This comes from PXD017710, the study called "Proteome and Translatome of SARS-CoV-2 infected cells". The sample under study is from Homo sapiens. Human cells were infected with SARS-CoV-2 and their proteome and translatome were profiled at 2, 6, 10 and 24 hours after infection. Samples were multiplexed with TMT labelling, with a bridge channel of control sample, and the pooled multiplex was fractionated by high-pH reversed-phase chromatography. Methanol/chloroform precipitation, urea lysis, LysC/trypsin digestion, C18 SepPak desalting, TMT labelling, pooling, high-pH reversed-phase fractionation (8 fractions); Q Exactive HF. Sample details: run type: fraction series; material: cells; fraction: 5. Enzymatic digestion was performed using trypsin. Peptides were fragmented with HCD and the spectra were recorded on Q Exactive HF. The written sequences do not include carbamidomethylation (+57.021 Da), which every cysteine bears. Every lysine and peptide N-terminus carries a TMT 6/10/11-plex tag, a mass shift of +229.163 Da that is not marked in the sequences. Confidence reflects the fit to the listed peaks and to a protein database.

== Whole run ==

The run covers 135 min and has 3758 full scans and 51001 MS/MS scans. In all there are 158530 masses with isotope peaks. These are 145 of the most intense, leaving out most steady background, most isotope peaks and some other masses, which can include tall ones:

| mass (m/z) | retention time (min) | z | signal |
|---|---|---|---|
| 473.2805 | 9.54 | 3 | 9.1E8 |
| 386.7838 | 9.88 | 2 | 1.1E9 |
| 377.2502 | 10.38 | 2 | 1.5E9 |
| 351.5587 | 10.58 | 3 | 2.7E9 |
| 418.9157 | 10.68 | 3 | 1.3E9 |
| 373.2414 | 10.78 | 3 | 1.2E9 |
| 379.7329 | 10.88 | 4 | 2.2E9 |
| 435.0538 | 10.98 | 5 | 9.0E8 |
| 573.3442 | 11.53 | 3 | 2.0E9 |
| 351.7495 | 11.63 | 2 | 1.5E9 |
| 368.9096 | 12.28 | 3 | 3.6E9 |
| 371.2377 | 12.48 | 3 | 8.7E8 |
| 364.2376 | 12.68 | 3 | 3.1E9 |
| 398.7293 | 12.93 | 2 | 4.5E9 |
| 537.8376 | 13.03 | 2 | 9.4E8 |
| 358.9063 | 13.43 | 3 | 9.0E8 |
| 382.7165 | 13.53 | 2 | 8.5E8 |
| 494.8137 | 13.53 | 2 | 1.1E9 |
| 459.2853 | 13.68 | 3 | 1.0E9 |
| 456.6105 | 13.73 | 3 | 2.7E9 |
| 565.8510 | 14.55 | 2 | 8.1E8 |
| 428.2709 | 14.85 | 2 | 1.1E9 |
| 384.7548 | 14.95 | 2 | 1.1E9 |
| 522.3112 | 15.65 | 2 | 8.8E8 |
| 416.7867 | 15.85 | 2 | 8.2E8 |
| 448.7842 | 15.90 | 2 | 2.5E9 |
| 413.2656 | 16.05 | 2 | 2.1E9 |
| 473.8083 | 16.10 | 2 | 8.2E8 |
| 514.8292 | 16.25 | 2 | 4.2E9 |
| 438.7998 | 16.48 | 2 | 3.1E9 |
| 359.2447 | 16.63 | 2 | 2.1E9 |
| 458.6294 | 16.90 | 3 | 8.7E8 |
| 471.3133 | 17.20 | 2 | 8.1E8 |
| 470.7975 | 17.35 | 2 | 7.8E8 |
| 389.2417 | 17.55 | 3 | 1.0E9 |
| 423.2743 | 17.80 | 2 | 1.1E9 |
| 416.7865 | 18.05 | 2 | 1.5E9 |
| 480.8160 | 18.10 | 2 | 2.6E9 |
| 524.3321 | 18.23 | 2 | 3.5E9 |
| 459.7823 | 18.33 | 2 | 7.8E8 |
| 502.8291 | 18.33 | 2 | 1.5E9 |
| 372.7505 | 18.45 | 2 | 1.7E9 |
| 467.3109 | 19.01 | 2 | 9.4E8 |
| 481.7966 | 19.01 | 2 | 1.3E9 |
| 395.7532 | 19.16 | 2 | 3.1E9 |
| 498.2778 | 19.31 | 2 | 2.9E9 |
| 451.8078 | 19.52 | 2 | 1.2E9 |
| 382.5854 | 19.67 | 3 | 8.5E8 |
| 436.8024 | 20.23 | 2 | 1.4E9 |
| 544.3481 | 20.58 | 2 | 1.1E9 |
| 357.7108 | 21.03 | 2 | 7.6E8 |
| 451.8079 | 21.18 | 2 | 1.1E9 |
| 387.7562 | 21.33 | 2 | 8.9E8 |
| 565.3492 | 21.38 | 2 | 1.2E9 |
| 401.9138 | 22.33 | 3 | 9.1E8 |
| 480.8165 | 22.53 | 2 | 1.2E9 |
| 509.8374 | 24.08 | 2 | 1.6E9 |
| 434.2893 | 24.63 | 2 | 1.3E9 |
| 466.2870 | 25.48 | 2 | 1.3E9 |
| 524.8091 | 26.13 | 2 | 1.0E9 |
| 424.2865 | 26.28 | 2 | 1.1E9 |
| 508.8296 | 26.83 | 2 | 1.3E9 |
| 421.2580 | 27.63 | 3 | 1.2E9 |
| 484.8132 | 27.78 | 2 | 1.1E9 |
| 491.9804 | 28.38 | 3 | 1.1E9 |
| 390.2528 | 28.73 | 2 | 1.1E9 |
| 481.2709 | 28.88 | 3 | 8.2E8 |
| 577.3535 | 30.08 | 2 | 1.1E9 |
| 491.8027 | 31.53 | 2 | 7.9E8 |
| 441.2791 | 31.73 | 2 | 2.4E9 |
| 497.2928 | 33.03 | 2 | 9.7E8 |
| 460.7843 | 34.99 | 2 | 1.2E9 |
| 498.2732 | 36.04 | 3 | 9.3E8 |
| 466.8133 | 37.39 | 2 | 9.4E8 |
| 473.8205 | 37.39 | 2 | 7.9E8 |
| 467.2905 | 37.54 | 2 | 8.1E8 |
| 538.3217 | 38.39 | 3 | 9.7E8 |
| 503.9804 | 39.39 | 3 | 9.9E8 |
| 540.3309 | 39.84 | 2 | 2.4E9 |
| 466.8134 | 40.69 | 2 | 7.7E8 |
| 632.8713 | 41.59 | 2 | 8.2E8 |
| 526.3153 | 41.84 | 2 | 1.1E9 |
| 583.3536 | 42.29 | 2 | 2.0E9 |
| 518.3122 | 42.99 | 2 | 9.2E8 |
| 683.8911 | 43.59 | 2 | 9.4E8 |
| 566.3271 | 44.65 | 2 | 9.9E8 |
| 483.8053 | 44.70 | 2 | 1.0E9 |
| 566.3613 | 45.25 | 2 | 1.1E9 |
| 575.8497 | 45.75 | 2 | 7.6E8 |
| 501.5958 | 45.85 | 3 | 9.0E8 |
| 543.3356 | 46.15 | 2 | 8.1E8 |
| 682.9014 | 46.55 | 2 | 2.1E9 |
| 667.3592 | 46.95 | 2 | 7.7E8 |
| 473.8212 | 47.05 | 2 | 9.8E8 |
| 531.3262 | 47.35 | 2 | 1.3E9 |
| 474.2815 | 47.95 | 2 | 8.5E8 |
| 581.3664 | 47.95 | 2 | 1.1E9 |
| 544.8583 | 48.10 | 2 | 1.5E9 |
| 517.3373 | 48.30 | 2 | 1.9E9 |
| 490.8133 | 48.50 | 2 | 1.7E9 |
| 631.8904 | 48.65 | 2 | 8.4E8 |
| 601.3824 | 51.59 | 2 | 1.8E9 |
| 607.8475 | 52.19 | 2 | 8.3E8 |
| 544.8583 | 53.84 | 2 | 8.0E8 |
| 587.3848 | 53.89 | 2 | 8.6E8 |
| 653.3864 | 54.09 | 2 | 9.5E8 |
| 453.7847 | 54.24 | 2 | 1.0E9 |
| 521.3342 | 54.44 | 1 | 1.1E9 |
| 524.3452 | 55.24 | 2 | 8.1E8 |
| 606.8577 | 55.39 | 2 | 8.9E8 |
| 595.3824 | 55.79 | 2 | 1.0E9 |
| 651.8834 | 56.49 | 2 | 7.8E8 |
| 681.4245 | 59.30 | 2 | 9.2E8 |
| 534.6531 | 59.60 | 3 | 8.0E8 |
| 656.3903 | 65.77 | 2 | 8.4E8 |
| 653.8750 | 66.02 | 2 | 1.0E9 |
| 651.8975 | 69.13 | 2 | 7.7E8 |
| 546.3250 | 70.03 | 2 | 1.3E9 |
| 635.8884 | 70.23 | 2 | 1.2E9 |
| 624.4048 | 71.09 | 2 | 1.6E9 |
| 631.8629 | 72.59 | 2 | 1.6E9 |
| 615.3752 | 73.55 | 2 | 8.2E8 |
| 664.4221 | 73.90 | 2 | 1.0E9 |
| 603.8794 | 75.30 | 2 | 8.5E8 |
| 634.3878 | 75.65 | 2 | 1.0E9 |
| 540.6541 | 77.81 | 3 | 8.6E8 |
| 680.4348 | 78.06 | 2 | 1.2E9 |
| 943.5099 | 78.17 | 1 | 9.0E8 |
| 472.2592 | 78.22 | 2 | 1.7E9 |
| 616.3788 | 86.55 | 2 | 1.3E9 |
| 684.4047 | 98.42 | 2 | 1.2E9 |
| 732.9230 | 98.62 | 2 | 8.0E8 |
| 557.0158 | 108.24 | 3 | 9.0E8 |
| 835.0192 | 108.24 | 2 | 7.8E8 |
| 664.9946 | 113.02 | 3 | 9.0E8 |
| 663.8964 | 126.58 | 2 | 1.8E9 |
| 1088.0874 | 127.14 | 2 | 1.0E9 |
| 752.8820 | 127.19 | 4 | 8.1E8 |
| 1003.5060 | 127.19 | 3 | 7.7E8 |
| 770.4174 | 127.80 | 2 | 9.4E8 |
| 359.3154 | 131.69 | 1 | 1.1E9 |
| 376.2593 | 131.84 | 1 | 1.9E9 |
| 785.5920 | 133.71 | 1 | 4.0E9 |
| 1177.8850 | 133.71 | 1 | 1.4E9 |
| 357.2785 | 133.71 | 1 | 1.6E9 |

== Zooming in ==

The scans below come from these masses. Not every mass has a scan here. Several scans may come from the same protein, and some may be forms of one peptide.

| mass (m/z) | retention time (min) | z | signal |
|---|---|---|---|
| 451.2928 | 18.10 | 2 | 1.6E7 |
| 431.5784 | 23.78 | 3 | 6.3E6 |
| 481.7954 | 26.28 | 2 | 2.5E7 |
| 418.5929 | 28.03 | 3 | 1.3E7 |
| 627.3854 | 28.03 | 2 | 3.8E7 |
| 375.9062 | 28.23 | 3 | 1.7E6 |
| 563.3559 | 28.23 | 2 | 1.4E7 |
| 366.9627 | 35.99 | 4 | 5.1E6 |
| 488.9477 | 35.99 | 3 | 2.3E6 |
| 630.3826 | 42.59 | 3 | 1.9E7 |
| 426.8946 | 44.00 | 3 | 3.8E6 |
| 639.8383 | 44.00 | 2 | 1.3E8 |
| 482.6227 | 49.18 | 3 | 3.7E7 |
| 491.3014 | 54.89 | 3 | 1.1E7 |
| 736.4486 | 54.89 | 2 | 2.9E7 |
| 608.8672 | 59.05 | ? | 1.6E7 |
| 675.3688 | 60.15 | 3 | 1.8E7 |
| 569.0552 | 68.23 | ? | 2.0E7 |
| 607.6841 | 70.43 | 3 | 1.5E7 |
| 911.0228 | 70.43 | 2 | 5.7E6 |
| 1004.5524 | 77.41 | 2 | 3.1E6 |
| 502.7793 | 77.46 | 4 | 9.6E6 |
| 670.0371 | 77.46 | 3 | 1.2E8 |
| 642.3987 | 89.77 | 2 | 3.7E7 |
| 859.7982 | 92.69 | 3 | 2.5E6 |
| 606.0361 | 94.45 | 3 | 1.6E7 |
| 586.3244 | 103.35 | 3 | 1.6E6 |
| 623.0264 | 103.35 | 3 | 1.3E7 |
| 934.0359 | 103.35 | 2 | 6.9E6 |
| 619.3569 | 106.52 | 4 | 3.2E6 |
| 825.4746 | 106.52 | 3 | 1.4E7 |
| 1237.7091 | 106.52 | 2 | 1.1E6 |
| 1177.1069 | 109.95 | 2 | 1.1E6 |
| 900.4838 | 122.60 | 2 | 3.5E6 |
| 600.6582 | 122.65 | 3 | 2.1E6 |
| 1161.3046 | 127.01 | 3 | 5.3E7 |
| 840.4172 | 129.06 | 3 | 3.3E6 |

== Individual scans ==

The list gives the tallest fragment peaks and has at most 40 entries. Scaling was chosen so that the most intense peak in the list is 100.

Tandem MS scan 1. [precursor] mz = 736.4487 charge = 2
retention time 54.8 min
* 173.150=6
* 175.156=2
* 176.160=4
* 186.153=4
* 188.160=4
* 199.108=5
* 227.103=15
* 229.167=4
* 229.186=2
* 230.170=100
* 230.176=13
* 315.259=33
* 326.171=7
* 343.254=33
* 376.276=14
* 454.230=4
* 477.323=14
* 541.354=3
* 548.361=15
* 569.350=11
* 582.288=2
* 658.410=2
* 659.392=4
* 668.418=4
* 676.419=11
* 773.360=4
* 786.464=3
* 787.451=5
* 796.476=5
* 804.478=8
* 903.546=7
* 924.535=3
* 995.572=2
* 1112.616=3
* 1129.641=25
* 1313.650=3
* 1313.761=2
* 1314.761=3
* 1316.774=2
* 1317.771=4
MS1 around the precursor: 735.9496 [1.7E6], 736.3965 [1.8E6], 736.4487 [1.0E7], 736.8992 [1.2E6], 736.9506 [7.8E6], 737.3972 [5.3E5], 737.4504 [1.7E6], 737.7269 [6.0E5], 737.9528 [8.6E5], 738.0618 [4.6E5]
Matched peaks:
199.108 internal PE-CO
227.103 internal PE
230.170 intact tag
315.259 a1
326.171 internal PEV
343.254 b1
376.276 y1
454.230 internal PEVQ
477.323 y2
541.354 a3
548.361 y3
569.350 b3
582.288 internal PEVQQ
658.410 y4-H2O
659.392 y4-NH3
668.418 b4
676.419 y4
786.464 y5-H2O
787.451 y5-NH3
796.476 b5
804.478 y5
903.546 y6
924.535 b6
995.572 b7
1112.616 y8-NH3
1129.641 y8
What it could be:
1. LPEVQQATK - 99%

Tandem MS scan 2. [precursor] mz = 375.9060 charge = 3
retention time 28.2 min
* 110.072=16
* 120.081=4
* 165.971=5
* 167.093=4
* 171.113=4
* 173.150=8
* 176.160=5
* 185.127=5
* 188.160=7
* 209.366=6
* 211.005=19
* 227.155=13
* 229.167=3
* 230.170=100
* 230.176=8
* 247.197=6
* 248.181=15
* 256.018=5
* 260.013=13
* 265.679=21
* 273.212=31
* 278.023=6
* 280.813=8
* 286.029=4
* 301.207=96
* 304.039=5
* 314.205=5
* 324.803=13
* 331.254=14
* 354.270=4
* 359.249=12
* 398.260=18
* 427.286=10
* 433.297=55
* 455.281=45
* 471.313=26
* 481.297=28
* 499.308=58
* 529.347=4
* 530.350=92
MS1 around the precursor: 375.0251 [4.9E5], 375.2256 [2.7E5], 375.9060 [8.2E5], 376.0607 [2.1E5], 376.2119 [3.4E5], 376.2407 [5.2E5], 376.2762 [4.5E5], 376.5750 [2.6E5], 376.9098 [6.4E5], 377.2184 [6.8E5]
Matched peaks:
230.170 intact tag
265.679 y3^2
273.212 a1
301.207 b1
314.205 y4^2
359.249 y1-NH3
398.260 b2
433.297 y2
471.313 a3
481.297 b3-H2O
499.308 b3
530.350 y3
What it could be:
1. APTPPGK - 95%

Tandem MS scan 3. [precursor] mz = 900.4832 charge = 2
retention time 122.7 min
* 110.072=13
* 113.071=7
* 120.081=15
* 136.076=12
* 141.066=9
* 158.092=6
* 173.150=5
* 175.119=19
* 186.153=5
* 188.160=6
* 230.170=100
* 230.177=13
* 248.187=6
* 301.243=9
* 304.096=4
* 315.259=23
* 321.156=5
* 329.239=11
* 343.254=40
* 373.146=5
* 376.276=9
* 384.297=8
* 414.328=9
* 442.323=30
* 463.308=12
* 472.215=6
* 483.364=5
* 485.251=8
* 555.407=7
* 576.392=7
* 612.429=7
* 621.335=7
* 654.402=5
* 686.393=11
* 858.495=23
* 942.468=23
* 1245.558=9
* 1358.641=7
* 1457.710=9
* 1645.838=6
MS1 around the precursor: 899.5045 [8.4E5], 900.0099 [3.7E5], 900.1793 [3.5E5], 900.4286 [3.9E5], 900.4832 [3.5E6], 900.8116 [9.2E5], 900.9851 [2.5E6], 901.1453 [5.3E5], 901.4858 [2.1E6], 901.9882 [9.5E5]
Matched peaks:
120.081 immonium F
136.076 immonium Y
158.092 y1-NH3
175.119 y1
230.170 intact tag
304.096 internal GMD
315.259 a1
321.156 y2-NH3
343.254 b1
414.328 a2
442.323 b2
485.251 y3
555.407 b3
612.429 b4
858.495 b6
942.468 y8
1245.558 y11
1358.641 y12
1457.710 y13
What it could be:
1. IVIGMDVAASEFYR - 99%

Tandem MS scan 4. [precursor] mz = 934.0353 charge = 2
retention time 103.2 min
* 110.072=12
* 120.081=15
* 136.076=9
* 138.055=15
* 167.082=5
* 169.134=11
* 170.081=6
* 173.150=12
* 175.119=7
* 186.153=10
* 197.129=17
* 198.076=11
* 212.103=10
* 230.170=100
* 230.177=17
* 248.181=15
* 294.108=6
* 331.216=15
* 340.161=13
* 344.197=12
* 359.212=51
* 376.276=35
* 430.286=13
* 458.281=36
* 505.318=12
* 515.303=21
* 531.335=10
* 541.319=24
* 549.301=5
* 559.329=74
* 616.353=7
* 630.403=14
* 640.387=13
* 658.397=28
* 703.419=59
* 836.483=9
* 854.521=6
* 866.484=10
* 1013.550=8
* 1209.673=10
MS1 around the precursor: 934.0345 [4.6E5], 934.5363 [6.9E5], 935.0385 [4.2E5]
Matched peaks:
120.081 immonium F
136.076 immonium Y
169.134 internal VP-CO
197.129 internal VP
230.170 intact tag
331.216 a1
344.197 internal PVF
359.212 b1
376.276 y1
430.286 a2
458.281 b2
505.318 y2
531.335 a3
541.319 b3-H2O
559.329 b3
630.403 a4
640.387 b4-H2O
658.397 b4
703.419 y4
854.521 b6
866.484 y5
1013.550 y6
1209.673 y8
What it could be:
1. EVTVPVFYPTEK - 99%

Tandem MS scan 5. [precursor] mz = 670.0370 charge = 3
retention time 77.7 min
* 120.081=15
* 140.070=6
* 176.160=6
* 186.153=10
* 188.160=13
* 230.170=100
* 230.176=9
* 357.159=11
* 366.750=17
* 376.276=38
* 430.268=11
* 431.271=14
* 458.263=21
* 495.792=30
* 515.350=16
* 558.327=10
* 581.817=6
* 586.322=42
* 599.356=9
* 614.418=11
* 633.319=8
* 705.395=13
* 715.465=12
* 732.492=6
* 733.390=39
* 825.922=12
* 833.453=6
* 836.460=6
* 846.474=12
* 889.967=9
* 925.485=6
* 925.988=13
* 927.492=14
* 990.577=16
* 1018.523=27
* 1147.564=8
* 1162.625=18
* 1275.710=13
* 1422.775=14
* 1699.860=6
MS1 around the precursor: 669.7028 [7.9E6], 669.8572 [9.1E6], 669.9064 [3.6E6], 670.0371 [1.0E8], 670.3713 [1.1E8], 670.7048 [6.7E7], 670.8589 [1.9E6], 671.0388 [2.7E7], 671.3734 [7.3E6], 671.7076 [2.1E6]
Matched peaks:
120.081 immonium F
230.170 intact tag
366.750 y4^2
376.276 y1
430.268 a2
431.271 y5^2
458.263 b2
495.792 y6^2
515.350 y2-NH3
558.327 a3
581.817 y8^2
586.322 b3
614.418 y3-NH3
705.395 a4
715.465 y4-NH3
732.492 y4
733.390 b4
846.474 b5
990.577 y6
1018.523 b7
1147.564 b8
1162.625 y8
1275.710 y9
1422.775 y10
What it could be:
1. PMQFLGDEETVRK - 99%

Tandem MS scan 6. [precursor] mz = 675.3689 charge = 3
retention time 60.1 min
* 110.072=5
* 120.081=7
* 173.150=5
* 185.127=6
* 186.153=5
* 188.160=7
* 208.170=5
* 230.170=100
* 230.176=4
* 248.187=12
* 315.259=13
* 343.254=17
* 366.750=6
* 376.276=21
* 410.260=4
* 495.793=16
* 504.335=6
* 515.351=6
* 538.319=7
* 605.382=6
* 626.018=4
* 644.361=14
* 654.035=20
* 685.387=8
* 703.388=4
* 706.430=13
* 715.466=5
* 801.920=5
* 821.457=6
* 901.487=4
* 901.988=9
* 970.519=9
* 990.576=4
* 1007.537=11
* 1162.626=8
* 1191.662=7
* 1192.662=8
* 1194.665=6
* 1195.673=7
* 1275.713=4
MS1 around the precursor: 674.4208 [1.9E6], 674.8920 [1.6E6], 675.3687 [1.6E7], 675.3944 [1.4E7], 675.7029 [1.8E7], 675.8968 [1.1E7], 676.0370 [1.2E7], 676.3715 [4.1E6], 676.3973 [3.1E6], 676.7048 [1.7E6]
Compared with scan 5, this peptide measures about 16.00 Da heavier. Shared peaks include scan 5's y1, y4^2, y6, y6^2, y8 and y9.
Matched peaks:
120.081 immonium F
230.170 intact tag
366.750 y4^2
376.276 y1
410.260 b2-CH4SO
495.793 y6^2
515.351 y2-NH3
538.319 b3-CH4SO
654.035 parent-CH4SO^3
685.387 b4-CH4SO
715.466 y4-NH3
901.487 b6-H2O
970.519 b7-CH4SO
990.576 y6
1162.626 y8
1275.713 y9
What it could be:
1. PM[Oxidation]QFLGDEETVRK - 70%

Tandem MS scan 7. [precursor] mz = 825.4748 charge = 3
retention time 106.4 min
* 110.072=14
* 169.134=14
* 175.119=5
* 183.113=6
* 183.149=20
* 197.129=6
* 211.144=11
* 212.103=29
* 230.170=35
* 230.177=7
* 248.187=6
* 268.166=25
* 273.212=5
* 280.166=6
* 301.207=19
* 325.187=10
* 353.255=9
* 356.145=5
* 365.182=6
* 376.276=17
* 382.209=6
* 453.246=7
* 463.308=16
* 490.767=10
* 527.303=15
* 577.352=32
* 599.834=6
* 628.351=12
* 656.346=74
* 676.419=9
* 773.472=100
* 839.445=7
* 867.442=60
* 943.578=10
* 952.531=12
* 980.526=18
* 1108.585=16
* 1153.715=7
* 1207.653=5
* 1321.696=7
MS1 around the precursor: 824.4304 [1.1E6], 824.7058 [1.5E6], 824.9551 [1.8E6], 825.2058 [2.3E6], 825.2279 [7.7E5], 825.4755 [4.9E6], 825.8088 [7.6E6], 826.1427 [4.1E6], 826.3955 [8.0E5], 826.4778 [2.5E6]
Matched peaks:
169.134 internal PV-CO
183.149 internal PL-CO
197.129 internal PV
211.144 internal PL
212.103 internal PN
230.170 intact tag
268.166 internal PLG
273.212 a1
301.207 b1
325.187 internal PNI
356.145 internal PEE
376.276 y1
382.209 internal NPLG
453.246 internal PNIQ
463.308 y2
527.303 b3
577.352 y3
628.351 a4
656.346 b4
676.419 y4
773.472 y5
839.445 a6
867.442 b6
943.578 y7
952.531 a7
980.526 b7
1108.585 b8
1153.715 y9
1207.653 b9
1321.696 b10
What it could be:
1. APEEPNIQVNPLGIPVNSK - 99%

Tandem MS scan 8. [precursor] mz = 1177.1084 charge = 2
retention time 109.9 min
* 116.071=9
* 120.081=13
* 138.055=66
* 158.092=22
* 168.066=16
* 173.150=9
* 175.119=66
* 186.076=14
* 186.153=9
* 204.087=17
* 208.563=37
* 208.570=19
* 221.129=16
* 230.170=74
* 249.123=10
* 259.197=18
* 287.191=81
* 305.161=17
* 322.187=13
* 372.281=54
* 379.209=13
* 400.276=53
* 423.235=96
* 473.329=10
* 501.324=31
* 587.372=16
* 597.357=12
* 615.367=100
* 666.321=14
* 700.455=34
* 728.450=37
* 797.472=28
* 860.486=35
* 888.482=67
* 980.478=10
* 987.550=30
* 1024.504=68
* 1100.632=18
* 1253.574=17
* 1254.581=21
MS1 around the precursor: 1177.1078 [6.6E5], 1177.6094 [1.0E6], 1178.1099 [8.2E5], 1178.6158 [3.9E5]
Matched peaks:
120.081 immonium F
158.092 y1-NH3
175.119 y1
221.129 internal TF-CO
230.170 intact tag
249.123 internal TF
259.197 a1
287.191 b1
305.161 y2-NH3
322.187 y2
372.281 a2
400.276 b2
423.235 y3
473.329 a3
501.324 b3
587.372 a4
597.357 b4-H2O
615.367 b4
666.321 y6
700.455 a5
728.450 b5
860.486 a6
888.482 b6
987.550 b7
1024.504 y10
1100.632 b8
1253.574 y13
1254.581 y13+i
What it could be:
1. GITNLCVIGGDGSLTGADTFR - 99%

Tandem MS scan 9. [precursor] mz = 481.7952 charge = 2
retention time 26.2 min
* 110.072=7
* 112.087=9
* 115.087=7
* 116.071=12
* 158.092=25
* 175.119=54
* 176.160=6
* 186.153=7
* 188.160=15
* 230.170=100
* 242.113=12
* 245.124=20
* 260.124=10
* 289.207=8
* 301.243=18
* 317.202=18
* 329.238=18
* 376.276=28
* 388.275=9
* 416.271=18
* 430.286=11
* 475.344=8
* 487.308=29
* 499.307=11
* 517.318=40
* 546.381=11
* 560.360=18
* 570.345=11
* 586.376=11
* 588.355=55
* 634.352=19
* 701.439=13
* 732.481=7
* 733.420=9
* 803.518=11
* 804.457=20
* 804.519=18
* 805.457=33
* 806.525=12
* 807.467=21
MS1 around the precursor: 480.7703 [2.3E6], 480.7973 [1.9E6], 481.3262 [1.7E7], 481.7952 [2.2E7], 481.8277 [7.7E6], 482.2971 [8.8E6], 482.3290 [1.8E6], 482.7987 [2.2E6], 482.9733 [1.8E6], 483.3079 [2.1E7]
Matched peaks:
112.087 immonium R-NH3
158.092 y1-NH3
175.119 y1
230.170 intact tag
242.113 internal TSA-H2O
245.124 y2-NH3
260.124 internal TSA
301.243 a1
329.238 b1
430.286 b2
499.307 b3-H2O
517.318 b3
560.360 a4
570.345 b4-H2O
588.355 b4
634.352 y6
701.439 b5
What it could be:
1. VTSALSR - 99%

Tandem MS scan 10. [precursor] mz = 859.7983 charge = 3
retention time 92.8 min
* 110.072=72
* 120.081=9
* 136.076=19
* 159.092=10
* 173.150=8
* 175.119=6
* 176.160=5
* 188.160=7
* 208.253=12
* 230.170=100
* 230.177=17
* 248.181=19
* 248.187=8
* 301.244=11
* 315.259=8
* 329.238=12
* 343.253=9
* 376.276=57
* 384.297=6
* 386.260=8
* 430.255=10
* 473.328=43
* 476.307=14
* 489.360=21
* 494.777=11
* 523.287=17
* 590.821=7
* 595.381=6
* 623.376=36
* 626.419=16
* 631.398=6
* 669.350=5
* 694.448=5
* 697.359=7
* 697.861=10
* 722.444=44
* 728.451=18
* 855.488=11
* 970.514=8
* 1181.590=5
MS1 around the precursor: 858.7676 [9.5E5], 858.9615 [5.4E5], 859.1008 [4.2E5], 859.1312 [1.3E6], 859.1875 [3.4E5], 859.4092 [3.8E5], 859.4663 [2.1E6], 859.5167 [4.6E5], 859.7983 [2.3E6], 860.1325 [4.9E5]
Matched peaks:
110.072 immonium H
120.081 immonium F
136.076 immonium Y
230.170 intact tag
301.244 a1
329.238 b1
376.276 y1
430.255 b5^2
476.307 b2
489.360 y2
494.777 b6^2
523.287 b7^2
595.381 a3
623.376 b3
626.419 y3
694.448 a4
697.359 b10^2
697.861 b10^2+i
722.444 b4
855.488 y6
970.514 y7
What it could be:
1. VFFVHEGYQGLVDGGDHIK as its M+2 isotope - 99%

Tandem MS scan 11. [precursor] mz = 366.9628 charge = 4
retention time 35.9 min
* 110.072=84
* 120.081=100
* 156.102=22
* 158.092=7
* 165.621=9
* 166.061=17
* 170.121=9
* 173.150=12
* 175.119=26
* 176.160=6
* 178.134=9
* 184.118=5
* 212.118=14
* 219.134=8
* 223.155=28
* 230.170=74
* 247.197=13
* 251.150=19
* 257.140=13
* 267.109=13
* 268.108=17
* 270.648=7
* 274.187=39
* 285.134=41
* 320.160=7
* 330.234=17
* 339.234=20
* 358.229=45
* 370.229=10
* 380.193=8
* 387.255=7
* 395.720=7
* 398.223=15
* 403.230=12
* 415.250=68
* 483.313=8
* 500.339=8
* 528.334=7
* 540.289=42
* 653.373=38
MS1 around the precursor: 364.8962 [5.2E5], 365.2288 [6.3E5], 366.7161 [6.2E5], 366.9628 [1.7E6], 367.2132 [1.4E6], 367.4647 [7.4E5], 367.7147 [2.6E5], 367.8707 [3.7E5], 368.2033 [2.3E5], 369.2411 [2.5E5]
Matched peaks:
110.072 immonium H
120.081 immonium F
158.092 y1-NH3
175.119 y1
223.155 internal HI-CO
230.170 intact tag
251.150 internal HI
257.140 internal FH-CO
267.109 internal HE
270.648 y4^2
274.187 y2
285.134 internal FH
330.234 a1
358.229 b1
380.193 internal IHE
387.255 a2
395.720 y6^2
398.223 b2-NH3
403.230 y3
415.250 b2
500.339 a3
528.334 b3
540.289 y4
653.373 y5
What it could be:
1. QGIFHIHEVR - 99%

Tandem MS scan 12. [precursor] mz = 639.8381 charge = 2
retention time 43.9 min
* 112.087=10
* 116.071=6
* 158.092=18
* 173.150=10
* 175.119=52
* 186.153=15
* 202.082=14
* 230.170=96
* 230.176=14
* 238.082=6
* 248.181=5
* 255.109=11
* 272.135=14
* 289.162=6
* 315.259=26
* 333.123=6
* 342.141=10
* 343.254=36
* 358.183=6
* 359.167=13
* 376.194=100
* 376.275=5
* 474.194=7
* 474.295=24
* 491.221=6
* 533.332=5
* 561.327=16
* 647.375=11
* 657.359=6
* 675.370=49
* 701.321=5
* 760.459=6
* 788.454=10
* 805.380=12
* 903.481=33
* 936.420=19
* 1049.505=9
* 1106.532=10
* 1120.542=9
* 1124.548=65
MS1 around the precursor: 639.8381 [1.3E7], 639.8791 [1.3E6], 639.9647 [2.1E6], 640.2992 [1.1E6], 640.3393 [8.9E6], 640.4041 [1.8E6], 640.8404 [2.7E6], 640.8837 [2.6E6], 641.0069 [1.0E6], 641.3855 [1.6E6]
Matched peaks:
112.087 immonium R-NH3
158.092 y1-NH3
175.119 y1
202.082 internal SN
230.170 intact tag
272.135 y2-NH3
289.162 y2
315.259 a1
333.123 internal MSN
343.254 b1
358.183 y3-H2O
359.167 y3-NH3
376.194 y3
474.194 y4-NH3
474.295 b2
491.221 y4
533.332 a3
561.327 b3
647.375 a4
657.359 b4-H2O
675.370 b4
701.321 y6-NH3
760.459 a5
788.454 b5
805.380 y7
903.481 b6
936.420 y8
What it could be:
1. LMSNLDSNR - 99%

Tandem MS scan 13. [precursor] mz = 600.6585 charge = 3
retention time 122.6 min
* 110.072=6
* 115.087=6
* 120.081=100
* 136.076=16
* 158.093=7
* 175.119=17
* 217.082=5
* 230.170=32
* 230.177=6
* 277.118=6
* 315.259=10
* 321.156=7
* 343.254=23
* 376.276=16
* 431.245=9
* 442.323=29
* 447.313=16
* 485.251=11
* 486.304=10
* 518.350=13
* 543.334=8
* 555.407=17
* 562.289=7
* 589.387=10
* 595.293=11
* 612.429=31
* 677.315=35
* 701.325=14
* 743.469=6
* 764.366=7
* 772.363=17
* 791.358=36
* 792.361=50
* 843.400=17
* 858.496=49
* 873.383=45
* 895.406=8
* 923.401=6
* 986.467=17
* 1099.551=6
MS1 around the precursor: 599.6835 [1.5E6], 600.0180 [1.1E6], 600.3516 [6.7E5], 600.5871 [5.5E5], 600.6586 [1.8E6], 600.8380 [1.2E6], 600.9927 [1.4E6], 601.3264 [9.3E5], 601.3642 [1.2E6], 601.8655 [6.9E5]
Same neutral mass as scan 3, in a different charge state and at about the same time. The peaks in common include scan 3's b1, b2, b3, b4, b6, y1 and y3.
Matched peaks:
120.081 immonium F
136.076 immonium Y
158.093 y1-NH3
175.119 y1
217.082 internal SE
230.170 intact tag
277.118 internal EF
315.259 a1
321.156 y2-NH3
343.254 b1
442.323 b2
485.251 y3
555.407 b3
612.429 b4
701.325 y5
743.469 b5
772.363 y6
843.400 y7
858.496 b6
What it could be:
1. IVIGMDVAASEFYR - 99%
Probable second peptide in the scan: SYDYDLIIIGGGSGGLAAAK, charge 4, m/z 600.59; its peaks: y1 376.276, y2 447.313, y3 518.350, y4 589.387, b3 595.293, b5 873.383, b6 986.467, b7 1099.551

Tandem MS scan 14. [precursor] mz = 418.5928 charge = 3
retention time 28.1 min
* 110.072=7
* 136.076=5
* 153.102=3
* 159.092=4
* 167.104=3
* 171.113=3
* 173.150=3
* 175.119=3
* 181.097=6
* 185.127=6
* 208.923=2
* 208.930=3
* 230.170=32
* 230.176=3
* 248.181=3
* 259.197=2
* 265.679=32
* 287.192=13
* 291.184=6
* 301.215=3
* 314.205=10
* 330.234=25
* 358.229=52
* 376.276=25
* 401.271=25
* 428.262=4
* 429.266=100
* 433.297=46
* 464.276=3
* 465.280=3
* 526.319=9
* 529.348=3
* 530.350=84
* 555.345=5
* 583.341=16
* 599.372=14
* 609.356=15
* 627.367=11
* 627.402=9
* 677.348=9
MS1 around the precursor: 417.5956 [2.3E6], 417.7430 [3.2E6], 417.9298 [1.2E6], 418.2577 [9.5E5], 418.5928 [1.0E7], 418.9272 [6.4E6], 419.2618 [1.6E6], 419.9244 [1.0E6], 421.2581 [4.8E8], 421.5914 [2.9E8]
Compared with scan 2, the neutral mass is about 128.06 Da heavier. Shared peaks include scan 2's y2, y3, y3^2 and y4^2. Moved by the same mass: that scan's b1 to 429.266 (b3 here), b2 to 526.319 (b4 here), b3 to 627.367 (b5 here).
Matched peaks:
230.170 intact tag
259.197 a1
265.679 y3^2
287.192 b1
314.205 y4^2
330.234 a2
358.229 b2
376.276 y1
401.271 a3
429.266 b3
433.297 y2
526.319 b4
530.350 y3
599.372 a5
609.356 b5-H2O
627.367 b5
627.402 y4
What it could be:
1. GAAPTPPGK - 99%

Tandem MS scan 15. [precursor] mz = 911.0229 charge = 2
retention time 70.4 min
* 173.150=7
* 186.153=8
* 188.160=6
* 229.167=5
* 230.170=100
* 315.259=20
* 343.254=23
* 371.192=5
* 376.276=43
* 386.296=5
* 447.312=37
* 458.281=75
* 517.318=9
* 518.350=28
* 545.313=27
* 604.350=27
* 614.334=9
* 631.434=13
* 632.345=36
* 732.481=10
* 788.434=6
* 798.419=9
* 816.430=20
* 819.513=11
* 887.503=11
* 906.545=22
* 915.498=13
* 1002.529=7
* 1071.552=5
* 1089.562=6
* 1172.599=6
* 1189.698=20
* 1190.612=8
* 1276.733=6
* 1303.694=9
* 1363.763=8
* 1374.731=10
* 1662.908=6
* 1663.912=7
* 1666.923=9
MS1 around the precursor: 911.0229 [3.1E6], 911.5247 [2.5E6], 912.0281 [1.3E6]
Matched peaks:
230.170 intact tag
315.259 a1
343.254 b1
371.192 internal SPSV
376.276 y1
447.312 y2
458.281 b2
517.318 a3
518.350 y3
545.313 b3
604.350 a4
614.334 b4-H2O
631.434 y4
632.345 b4
732.481 y5
788.434 a6
798.419 b6-H2O
816.430 b6
819.513 y6
887.503 a7
906.545 y7
915.498 b7
1002.529 b8
1071.552 b9-H2O
1089.562 b9
1172.599 b10-H2O
1189.698 y10
1190.612 b10
1276.733 y11
1303.694 b11
1363.763 y12
1374.731 b12
What it could be:
1. LDSSPSVSSTLAAK - 99%

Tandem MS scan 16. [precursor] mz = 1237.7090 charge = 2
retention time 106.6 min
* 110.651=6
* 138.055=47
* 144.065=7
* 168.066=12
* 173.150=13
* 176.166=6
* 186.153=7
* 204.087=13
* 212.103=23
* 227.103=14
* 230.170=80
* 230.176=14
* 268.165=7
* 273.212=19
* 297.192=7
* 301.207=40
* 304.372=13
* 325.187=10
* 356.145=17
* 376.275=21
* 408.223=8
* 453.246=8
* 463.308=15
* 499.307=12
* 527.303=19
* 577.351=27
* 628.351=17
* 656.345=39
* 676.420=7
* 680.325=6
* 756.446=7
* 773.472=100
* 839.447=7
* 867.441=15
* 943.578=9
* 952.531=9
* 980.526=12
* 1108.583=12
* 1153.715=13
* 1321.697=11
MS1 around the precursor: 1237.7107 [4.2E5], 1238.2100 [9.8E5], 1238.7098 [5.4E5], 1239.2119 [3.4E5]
The same neutral mass as scan 7, in a different charge state and at about the same time. Shared peaks include scan 7's b10, y1, y2, y3, y4, y5, y7 and y9.
Matched peaks:
212.103 internal PN
227.103 internal PE
230.170 intact tag
268.165 internal PLG
273.212 a1
301.207 b1
325.187 internal PNI
356.145 internal PEE
376.275 y1
453.246 internal PNIQ
463.308 y2
499.307 a3
527.303 b3
577.351 y3
628.351 a4
656.345 b4
676.420 y4
680.325 internal PEEPNI
756.446 y5-NH3
773.472 y5
839.447 a6
867.441 b6
943.578 y7
952.531 a7
980.526 b7
1108.583 b8
1153.715 y9
1321.697 b10
What it could be:
1. APEEPNIQVNPLGIPVNSK - 99%

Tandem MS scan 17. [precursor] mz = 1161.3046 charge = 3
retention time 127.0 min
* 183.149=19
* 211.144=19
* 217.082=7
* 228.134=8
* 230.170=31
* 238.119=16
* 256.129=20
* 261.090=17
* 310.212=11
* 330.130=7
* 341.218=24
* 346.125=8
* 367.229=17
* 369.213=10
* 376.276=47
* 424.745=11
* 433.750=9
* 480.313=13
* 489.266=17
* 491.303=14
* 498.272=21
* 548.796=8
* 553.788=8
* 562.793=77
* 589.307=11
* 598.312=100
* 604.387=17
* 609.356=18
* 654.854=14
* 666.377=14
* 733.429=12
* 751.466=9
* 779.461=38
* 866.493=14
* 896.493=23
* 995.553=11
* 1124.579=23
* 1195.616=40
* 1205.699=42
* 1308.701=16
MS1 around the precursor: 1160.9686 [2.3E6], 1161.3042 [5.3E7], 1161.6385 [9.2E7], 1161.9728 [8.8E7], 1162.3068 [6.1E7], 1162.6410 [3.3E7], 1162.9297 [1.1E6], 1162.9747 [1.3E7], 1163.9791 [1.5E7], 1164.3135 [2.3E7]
Matched peaks:
183.149 internal LP-CO
211.144 internal LP
217.082 internal SE
228.134 internal LN
230.170 intact tag
238.119 internal PTG-H2O
256.129 internal PTG
261.090 internal ME
310.212 internal PIV
330.130 internal EEA
341.218 internal LNL
346.125 internal SEE
367.229 b1
369.213 internal LPTG
376.276 y1
424.745 b6-H2O^2
433.750 b6^2
480.313 b2
489.266 b7-H2O^2
491.303 y2
498.272 b7^2
553.788 b8-H2O^2
562.793 b8^2
589.307 b9-H2O^2
598.312 b9^2
604.387 y3
609.356 b3
654.854 b10^2
666.377 b4
733.429 y4
751.466 a5
779.461 b5
866.493 b6
896.493 y5
1124.579 b8
1195.616 b9
1205.699 y8
1308.701 b10
What it could be:
1. HLEGLSEEAIMELNLPTGIPIVYELDK - 99%

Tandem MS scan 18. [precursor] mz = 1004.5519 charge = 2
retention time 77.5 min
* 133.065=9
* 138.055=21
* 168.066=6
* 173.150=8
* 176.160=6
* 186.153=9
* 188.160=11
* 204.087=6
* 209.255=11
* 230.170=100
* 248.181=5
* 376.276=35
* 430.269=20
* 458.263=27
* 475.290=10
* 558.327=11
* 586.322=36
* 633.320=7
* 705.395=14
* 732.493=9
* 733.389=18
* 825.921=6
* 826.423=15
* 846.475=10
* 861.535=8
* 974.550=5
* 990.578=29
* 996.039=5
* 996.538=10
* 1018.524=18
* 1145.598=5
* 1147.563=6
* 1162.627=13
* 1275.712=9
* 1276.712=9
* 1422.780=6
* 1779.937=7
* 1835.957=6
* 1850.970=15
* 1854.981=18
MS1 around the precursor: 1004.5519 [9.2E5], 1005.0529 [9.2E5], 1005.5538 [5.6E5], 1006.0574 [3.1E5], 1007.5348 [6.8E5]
The same neutral mass as scan 5, in a different charge state and at about the same time. Shared peaks include scan 5's b7, b8, y1, y4, y6, y8, y9 and y10.
Matched peaks:
230.170 intact tag
376.276 y1
430.269 a2
458.263 b2
558.327 a3
586.322 b3
705.395 a4
732.493 y4
733.389 b4
846.475 b5
861.535 y5
990.578 y6
996.039 parent-NH3^2
996.538 parent-NH3^2+i
1018.524 b7
1145.598 y8-NH3
1147.563 b8
1162.627 y8
1275.712 y9
1276.712 y9+i
1422.780 y10
What it could be:
1. PMQFLGDEETVRK - 99%

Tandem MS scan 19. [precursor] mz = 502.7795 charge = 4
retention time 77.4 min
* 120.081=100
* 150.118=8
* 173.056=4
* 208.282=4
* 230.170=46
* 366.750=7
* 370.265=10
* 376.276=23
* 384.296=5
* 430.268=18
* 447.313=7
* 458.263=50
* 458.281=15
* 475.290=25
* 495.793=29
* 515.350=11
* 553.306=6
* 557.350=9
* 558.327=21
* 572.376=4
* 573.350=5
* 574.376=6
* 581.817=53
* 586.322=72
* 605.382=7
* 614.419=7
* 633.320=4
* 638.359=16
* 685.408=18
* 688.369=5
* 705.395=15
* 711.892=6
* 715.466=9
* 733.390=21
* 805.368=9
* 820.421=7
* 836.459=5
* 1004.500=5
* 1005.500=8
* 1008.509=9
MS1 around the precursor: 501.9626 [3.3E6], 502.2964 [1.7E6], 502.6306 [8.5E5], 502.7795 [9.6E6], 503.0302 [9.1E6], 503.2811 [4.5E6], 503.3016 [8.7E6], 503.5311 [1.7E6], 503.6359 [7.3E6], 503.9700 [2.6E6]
Same neutral mass as scan 5, at another charge and at about the same time. Shared peaks include that scan's b2, b3, b4, y1, y4^2, y6^2 and y8^2.
Matched peaks:
120.081 immonium F
173.056 internal GD
230.170 intact tag
366.750 y4^2
376.276 y1
430.268 a2
458.263 b2
495.793 y6^2
515.350 y2-NH3
553.306 y7^2
558.327 a3
581.817 y8^2
586.322 b3
614.419 y3-NH3
638.359 y9^2
705.395 a4
711.892 y10^2
715.466 y4-NH3
733.390 b4
What it could be:
1. PMQFLGDEETVRK - 99%

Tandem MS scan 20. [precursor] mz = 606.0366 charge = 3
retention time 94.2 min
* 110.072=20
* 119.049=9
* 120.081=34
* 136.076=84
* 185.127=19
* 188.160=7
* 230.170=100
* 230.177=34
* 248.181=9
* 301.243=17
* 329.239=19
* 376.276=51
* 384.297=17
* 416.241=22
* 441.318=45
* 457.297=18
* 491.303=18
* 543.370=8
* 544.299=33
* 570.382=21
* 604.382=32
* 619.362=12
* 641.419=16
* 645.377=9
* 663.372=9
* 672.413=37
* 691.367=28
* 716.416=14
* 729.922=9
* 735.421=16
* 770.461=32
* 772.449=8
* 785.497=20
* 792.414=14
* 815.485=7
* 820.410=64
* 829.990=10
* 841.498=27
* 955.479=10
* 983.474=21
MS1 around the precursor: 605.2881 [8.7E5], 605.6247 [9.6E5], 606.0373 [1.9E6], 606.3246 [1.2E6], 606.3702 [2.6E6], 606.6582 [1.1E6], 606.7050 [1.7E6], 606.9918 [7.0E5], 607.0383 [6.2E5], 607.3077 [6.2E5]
Matched peaks:
230.170 intact tag
301.243 a1
329.239 b1
376.276 y1
543.370 b3
672.413 b4
772.449 y4-NH3
785.497 b5
What it could be:
1. VLTELLEQERK - 99%

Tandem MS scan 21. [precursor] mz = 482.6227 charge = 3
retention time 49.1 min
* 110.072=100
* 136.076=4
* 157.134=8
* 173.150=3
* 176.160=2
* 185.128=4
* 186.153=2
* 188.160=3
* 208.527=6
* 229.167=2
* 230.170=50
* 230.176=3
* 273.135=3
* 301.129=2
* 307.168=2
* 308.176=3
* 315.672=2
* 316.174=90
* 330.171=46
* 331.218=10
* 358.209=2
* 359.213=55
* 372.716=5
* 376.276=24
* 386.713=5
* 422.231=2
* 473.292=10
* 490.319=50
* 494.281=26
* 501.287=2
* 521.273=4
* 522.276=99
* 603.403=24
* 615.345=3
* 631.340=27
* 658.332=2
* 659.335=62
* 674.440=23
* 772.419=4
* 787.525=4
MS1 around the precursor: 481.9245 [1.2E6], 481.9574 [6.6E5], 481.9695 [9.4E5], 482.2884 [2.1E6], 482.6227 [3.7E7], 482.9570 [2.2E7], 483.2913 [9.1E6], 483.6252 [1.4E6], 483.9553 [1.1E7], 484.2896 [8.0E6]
Matched peaks:
110.072 immonium H
136.076 immonium Y
157.134 internal LA-CO
185.128 internal LA
230.170 intact tag
273.135 internal YH-CO
301.129 internal YH
330.171 b3^2
331.218 a1
359.213 b1
376.276 y1
386.713 b4^2
422.231 b5^2
473.292 y2-NH3
490.319 y2
494.281 a2
522.276 b2
603.403 y3
631.340 a3
659.335 b3
674.440 y4
772.419 b4
787.525 y5
What it could be:
1. EYHLAINK - 99%

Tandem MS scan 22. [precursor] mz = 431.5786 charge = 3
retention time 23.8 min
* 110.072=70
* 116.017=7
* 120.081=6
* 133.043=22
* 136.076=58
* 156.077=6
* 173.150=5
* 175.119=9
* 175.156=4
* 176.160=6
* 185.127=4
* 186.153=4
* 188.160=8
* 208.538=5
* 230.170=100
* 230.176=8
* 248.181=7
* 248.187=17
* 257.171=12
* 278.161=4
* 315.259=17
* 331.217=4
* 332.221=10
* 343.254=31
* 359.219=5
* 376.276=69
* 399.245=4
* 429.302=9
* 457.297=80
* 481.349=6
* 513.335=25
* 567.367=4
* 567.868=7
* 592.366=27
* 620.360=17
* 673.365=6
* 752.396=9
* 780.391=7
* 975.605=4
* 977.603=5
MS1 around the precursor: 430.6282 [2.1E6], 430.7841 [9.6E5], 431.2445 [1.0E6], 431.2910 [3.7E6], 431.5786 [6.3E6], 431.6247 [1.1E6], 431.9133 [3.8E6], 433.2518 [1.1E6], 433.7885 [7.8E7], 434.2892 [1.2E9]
Matched peaks: none made
What it could be: unassigned

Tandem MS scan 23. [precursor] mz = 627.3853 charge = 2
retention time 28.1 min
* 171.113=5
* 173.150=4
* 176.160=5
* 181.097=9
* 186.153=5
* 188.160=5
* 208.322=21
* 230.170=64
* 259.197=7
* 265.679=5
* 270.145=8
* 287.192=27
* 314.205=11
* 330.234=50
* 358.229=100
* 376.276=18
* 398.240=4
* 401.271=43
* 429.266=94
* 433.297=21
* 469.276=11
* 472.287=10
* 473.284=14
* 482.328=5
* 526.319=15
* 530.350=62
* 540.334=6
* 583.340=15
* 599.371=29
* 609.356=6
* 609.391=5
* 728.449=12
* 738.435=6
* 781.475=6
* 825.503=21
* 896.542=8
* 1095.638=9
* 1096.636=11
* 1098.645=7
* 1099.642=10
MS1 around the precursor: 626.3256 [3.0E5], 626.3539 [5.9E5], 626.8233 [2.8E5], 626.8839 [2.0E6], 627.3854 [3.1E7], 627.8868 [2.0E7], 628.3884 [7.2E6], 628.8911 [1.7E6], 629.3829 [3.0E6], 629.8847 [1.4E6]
Same neutral mass as scan 14, at another charge and at about the same time. The peaks in common include scan 14's b1, b2, b3, b4, y1, y2, y3 and y4^2.
Matched peaks:
230.170 intact tag
259.197 a1
270.145 internal APT
287.192 b1
314.205 y4^2
330.234 a2
358.229 b2
376.276 y1
401.271 a3
429.266 b3
433.297 y2
526.319 b4
530.350 y3
609.356 b5-H2O
609.391 y4-H2O
728.449 y5
825.503 y6
896.542 y7
What it could be:
1. GAAPTPPGK - 99%

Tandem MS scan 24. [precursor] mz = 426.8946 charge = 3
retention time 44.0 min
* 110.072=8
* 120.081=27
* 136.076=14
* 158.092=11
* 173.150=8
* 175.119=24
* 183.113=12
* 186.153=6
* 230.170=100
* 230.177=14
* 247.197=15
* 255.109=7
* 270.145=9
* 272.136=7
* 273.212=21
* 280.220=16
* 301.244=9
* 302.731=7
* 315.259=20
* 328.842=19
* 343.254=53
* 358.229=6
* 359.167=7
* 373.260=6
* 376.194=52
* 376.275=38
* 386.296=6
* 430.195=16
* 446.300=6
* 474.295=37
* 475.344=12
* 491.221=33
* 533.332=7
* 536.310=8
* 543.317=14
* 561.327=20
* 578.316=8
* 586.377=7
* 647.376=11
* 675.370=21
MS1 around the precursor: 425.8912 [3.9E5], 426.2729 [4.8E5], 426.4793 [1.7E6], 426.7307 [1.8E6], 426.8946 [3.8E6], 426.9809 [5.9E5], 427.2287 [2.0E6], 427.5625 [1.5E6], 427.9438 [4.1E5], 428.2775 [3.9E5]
Same neutral mass as scan 12, in a different charge state and at about the same time. The peaks in common include that scan's b1, b2, b3, b4, y1, y3 and y4.
Matched peaks:
158.092 y1-NH3
175.119 y1
230.170 intact tag
272.136 y2-NH3
315.259 a1
343.254 b1
359.167 y3-NH3
376.194 y3
430.195 internal SNLD
446.300 a2
474.295 b2
491.221 y4
533.332 a3
543.317 b3-H2O
561.327 b3
647.376 a4
675.370 b4
What it could be:
1. LMSNLDSNR - 99%

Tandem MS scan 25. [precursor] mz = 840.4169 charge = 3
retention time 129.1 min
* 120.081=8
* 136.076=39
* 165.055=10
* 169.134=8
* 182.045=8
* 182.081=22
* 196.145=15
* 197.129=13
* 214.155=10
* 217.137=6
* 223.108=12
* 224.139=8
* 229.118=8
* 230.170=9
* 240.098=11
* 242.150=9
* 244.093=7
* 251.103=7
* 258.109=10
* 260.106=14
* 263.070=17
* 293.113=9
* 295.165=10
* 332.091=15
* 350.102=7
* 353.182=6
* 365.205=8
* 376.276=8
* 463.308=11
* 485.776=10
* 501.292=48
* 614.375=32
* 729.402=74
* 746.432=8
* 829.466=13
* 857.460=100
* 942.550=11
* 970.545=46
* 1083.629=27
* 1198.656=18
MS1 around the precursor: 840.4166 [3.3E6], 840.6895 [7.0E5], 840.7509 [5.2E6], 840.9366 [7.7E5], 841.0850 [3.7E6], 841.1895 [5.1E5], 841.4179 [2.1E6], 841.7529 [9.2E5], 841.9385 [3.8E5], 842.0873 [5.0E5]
Matched peaks:
136.076 immonium Y
182.081 y1
214.155 internal QL-CO
223.108 internal SY-CO
229.118 internal DL
230.170 intact tag
240.098 internal EQ-H2O
242.150 internal QL
244.093 internal DQ
251.103 internal SY
258.109 internal EQ
260.106 internal MQ
263.070 internal DM[Oxidation]
293.113 internal YE
295.165 y2
332.091 internal DM[Oxidation]S-H2O
350.102 internal DM[Oxidation]S
501.292 b3
614.375 b4
729.402 b5
829.466 a6
857.460 b6
942.550 a7
970.545 b7
1083.629 b8
1198.656 b9
What it could be:
1. GVDLDQLLDM[Oxidation]SYEQLMQLY - 50%
2. GVDLDQLLDMSYEQLM[Oxidation]QLY - 45%
The peaks do not settle the modification site.

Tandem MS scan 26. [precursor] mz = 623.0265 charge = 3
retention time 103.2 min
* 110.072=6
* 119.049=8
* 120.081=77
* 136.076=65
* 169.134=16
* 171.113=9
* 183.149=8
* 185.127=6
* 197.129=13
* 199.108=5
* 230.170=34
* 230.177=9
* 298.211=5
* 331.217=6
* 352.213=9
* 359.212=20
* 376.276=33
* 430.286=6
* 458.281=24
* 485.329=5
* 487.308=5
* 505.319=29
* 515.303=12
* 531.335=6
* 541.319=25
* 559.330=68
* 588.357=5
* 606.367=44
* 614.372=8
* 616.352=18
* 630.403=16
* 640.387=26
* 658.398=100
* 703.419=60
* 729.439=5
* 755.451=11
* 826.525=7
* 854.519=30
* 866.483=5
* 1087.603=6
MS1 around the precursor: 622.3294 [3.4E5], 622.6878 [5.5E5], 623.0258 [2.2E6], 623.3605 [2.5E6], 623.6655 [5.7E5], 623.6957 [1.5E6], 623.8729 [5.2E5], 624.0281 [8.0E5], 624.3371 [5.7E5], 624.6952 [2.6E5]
Same neutral mass as scan 4, in a different charge state and at about the same time. Recurring here: scan 4's b2, b3, b4, b6, y1, y2, y4 and y5.
Matched peaks:
120.081 immonium F
136.076 immonium Y
169.134 internal VP-CO
171.113 internal PT-CO
197.129 internal VP
199.108 internal PT
230.170 intact tag
331.217 a1
352.213 y4^2
359.212 b1
376.276 y1
430.286 a2
458.281 b2
487.308 y2-H2O
505.319 y2
531.335 a3
541.319 b3-H2O
559.330 b3
588.357 y3-H2O
606.367 y3
630.403 a4
640.387 b4-H2O
658.398 b4
703.419 y4
755.451 b5
826.525 a6
854.519 b6
866.483 y5
What it could be:
1. EVTVPVFYPTEK - 99%

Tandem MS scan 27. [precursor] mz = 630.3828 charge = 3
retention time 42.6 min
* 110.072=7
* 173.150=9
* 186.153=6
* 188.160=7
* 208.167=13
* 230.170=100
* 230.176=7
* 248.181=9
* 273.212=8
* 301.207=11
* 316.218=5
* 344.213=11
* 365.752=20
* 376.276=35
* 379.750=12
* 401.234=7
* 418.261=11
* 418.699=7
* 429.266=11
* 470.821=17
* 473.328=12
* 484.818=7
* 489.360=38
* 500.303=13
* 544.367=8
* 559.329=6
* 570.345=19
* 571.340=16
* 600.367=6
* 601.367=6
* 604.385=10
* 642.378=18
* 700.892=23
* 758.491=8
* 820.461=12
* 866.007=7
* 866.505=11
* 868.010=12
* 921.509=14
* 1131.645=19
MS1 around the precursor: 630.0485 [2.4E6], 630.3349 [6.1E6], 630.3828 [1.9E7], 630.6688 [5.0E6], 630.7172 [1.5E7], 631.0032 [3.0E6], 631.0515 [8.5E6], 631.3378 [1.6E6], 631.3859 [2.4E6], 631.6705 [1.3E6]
Matched peaks:
230.170 intact tag
316.218 a1
344.213 b1
376.276 y1
379.750 b3^2
401.234 b2
484.818 b5^2
489.360 y2
570.345 b7-NH3^2
604.385 y3
700.892 b9^2
758.491 b3
820.461 y5
921.509 y6
1131.645 y8
What it could be:
1. NGKPITSEDIK - 99%

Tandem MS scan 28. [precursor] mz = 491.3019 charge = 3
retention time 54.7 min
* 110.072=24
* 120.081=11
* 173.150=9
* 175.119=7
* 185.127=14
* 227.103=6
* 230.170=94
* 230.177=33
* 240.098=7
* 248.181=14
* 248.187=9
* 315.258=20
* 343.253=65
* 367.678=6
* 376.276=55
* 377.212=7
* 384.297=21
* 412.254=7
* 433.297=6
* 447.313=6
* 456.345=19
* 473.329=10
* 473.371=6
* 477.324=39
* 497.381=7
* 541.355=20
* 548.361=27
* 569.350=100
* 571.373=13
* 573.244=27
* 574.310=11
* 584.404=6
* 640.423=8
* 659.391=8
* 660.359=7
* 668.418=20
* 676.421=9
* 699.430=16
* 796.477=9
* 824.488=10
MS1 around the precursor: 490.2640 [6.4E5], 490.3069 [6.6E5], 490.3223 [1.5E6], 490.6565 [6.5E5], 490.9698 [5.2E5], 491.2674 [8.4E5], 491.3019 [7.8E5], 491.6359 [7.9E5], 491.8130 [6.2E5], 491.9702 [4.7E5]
The same neutral mass as scan 1, at another charge and at about the same time. The peaks in common include that scan's b1, b3, b4, b5, y1, y2, y3 and y4.
Matched peaks:
227.103 internal PE
230.170 intact tag
315.258 a1
343.253 b1
376.276 y1
477.324 y2
541.355 a3
548.361 y3
569.350 b3
640.423 a4
659.391 y4-NH3
668.418 b4
676.421 y4
796.477 b5
What it could be:
1. LPEVQQATK - 99%

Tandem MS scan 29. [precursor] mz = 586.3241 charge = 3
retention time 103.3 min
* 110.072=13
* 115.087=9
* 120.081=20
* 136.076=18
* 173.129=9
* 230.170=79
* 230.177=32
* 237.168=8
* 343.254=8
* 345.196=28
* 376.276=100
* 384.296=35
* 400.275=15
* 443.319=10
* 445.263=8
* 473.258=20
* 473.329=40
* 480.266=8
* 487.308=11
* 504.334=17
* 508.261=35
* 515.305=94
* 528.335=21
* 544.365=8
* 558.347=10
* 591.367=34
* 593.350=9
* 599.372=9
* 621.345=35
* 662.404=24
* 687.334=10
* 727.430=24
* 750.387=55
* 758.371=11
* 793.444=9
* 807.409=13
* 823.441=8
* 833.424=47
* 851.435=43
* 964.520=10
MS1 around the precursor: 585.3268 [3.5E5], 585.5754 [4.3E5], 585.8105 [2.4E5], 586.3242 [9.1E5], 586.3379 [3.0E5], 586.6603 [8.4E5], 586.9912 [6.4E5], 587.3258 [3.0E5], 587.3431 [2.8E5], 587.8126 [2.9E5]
Matched peaks:
136.076 immonium Y
230.170 intact tag
345.196 b1
376.276 y1
480.266 a2
487.308 y2-NH3
504.334 y2
508.261 b2
591.367 y3
593.350 a3
621.345 b3
662.404 y4
750.387 b4
793.444 y5
823.441 a5
833.424 b5-H2O
851.435 b5
964.520 b6
What it could be:
1. DYLETLMASQK - 99%

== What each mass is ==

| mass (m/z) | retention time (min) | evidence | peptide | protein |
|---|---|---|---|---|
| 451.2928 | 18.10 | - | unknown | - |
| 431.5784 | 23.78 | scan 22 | unknown | - |
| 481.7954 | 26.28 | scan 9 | VTSALSR | BCAM |
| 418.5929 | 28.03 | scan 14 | GAAPTPPGK | TCOF1 |
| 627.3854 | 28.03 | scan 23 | GAAPTPPGK | TCOF1 |
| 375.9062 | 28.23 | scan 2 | APTPPGK | TCOF1 (or a close relative) |
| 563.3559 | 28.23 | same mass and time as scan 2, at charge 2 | APTPPGK | TCOF1 (or a close relative) |
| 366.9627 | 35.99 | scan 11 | QGIFHIHEVR | ACOT9 |
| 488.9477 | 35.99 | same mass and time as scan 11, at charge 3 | QGIFHIHEVR | ACOT9 |
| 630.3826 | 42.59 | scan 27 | NGKPITSEDIK | PFKM |
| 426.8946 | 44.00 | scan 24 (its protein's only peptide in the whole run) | LMSNLDSNR | S100A4 (rests on one peptide) |
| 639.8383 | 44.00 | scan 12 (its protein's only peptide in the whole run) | LMSNLDSNR | S100A4 (rests on one peptide) |
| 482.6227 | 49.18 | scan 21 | EYHLAINK | GALM |
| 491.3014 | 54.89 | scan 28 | LPEVQQATK | TCOF1 |
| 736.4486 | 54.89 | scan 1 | LPEVQQATK | TCOF1 |
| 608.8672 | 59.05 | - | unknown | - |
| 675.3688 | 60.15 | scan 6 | PM[Oxidation]QFLGDEETVRK (uncertain) | PGAM1 (or a close relative), if the peptide is right |
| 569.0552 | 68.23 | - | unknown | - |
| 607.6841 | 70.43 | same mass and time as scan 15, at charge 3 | LDSSPSVSSTLAAK | TCOF1 |
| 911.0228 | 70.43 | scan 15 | LDSSPSVSSTLAAK | TCOF1 |
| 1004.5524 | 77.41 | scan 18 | PMQFLGDEETVRK | PGAM1 (or a close relative) |
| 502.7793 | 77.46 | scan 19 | PMQFLGDEETVRK | PGAM1 (or a close relative) |
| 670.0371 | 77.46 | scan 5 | PMQFLGDEETVRK | PGAM1 (or a close relative) |
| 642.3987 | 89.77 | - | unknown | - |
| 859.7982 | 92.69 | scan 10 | VFFVHEGYQGLVDGGDHIK as its M+2 isotope | PFKM |
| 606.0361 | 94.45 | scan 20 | VLTELLEQERK | TCOF1 |
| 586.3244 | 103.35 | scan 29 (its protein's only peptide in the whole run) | DYLETLMASQK | DUS3L (rests on one peptide) |
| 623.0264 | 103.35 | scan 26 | EVTVPVFYPTEK | MCAM |
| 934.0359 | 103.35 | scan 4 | EVTVPVFYPTEK | MCAM |
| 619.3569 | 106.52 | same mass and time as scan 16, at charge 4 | APEEPNIQVNPLGIPVNSK | MCAM |
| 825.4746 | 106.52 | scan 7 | APEEPNIQVNPLGIPVNSK | MCAM |
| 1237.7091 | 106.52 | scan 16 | APEEPNIQVNPLGIPVNSK | MCAM |
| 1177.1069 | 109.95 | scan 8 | GITNLCVIGGDGSLTGADTFR | PFKM |
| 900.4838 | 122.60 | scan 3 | IVIGMDVAASEFYR | ENO2 |
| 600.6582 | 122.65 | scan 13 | IVIGMDVAASEFYR | ENO2 |
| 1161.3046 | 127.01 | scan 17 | HLEGLSEEAIMELNLPTGIPIVYELDK | PGAM1 |
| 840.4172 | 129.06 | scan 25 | GVDLDQLLDM[Oxidation]SYEQLMQLY (site uncertain) | RPS15 |

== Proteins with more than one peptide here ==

- Scans 1, 2, 14, 15, 20, 23 and 28: 5 peptides of Treacle protein (TCOF1, Q13428). These scans cover residues 910-918, 1130-1138, 1225-1238 and 1318-1328 of its 1488 residues. 1 of the peptides could also come from a close relative.
- Scans 4, 7, 16 and 26: 2 peptides of Cell surface glycoprotein MUC18 (MCAM, P43121). These scans cover residues 135-153 and 240-251 of its 646 residues.
- Scans 5, 17, 18 and 19: 2 peptides of Phosphoglycerate mutase 1 (PGAM1, P18669). These scans cover residues 196-222 and 229-241 of its 254 residues. 1 of the peptides could also come from a close relative. Scan 6 may belong here too.
- Scans 8, 10 and 27: 3 peptides of ATP-dependent 6-phosphofructokinase, muscle type (PFKM, P08237). These scans cover residues 48-66, 109-129 and 270-280 of its 780 residues.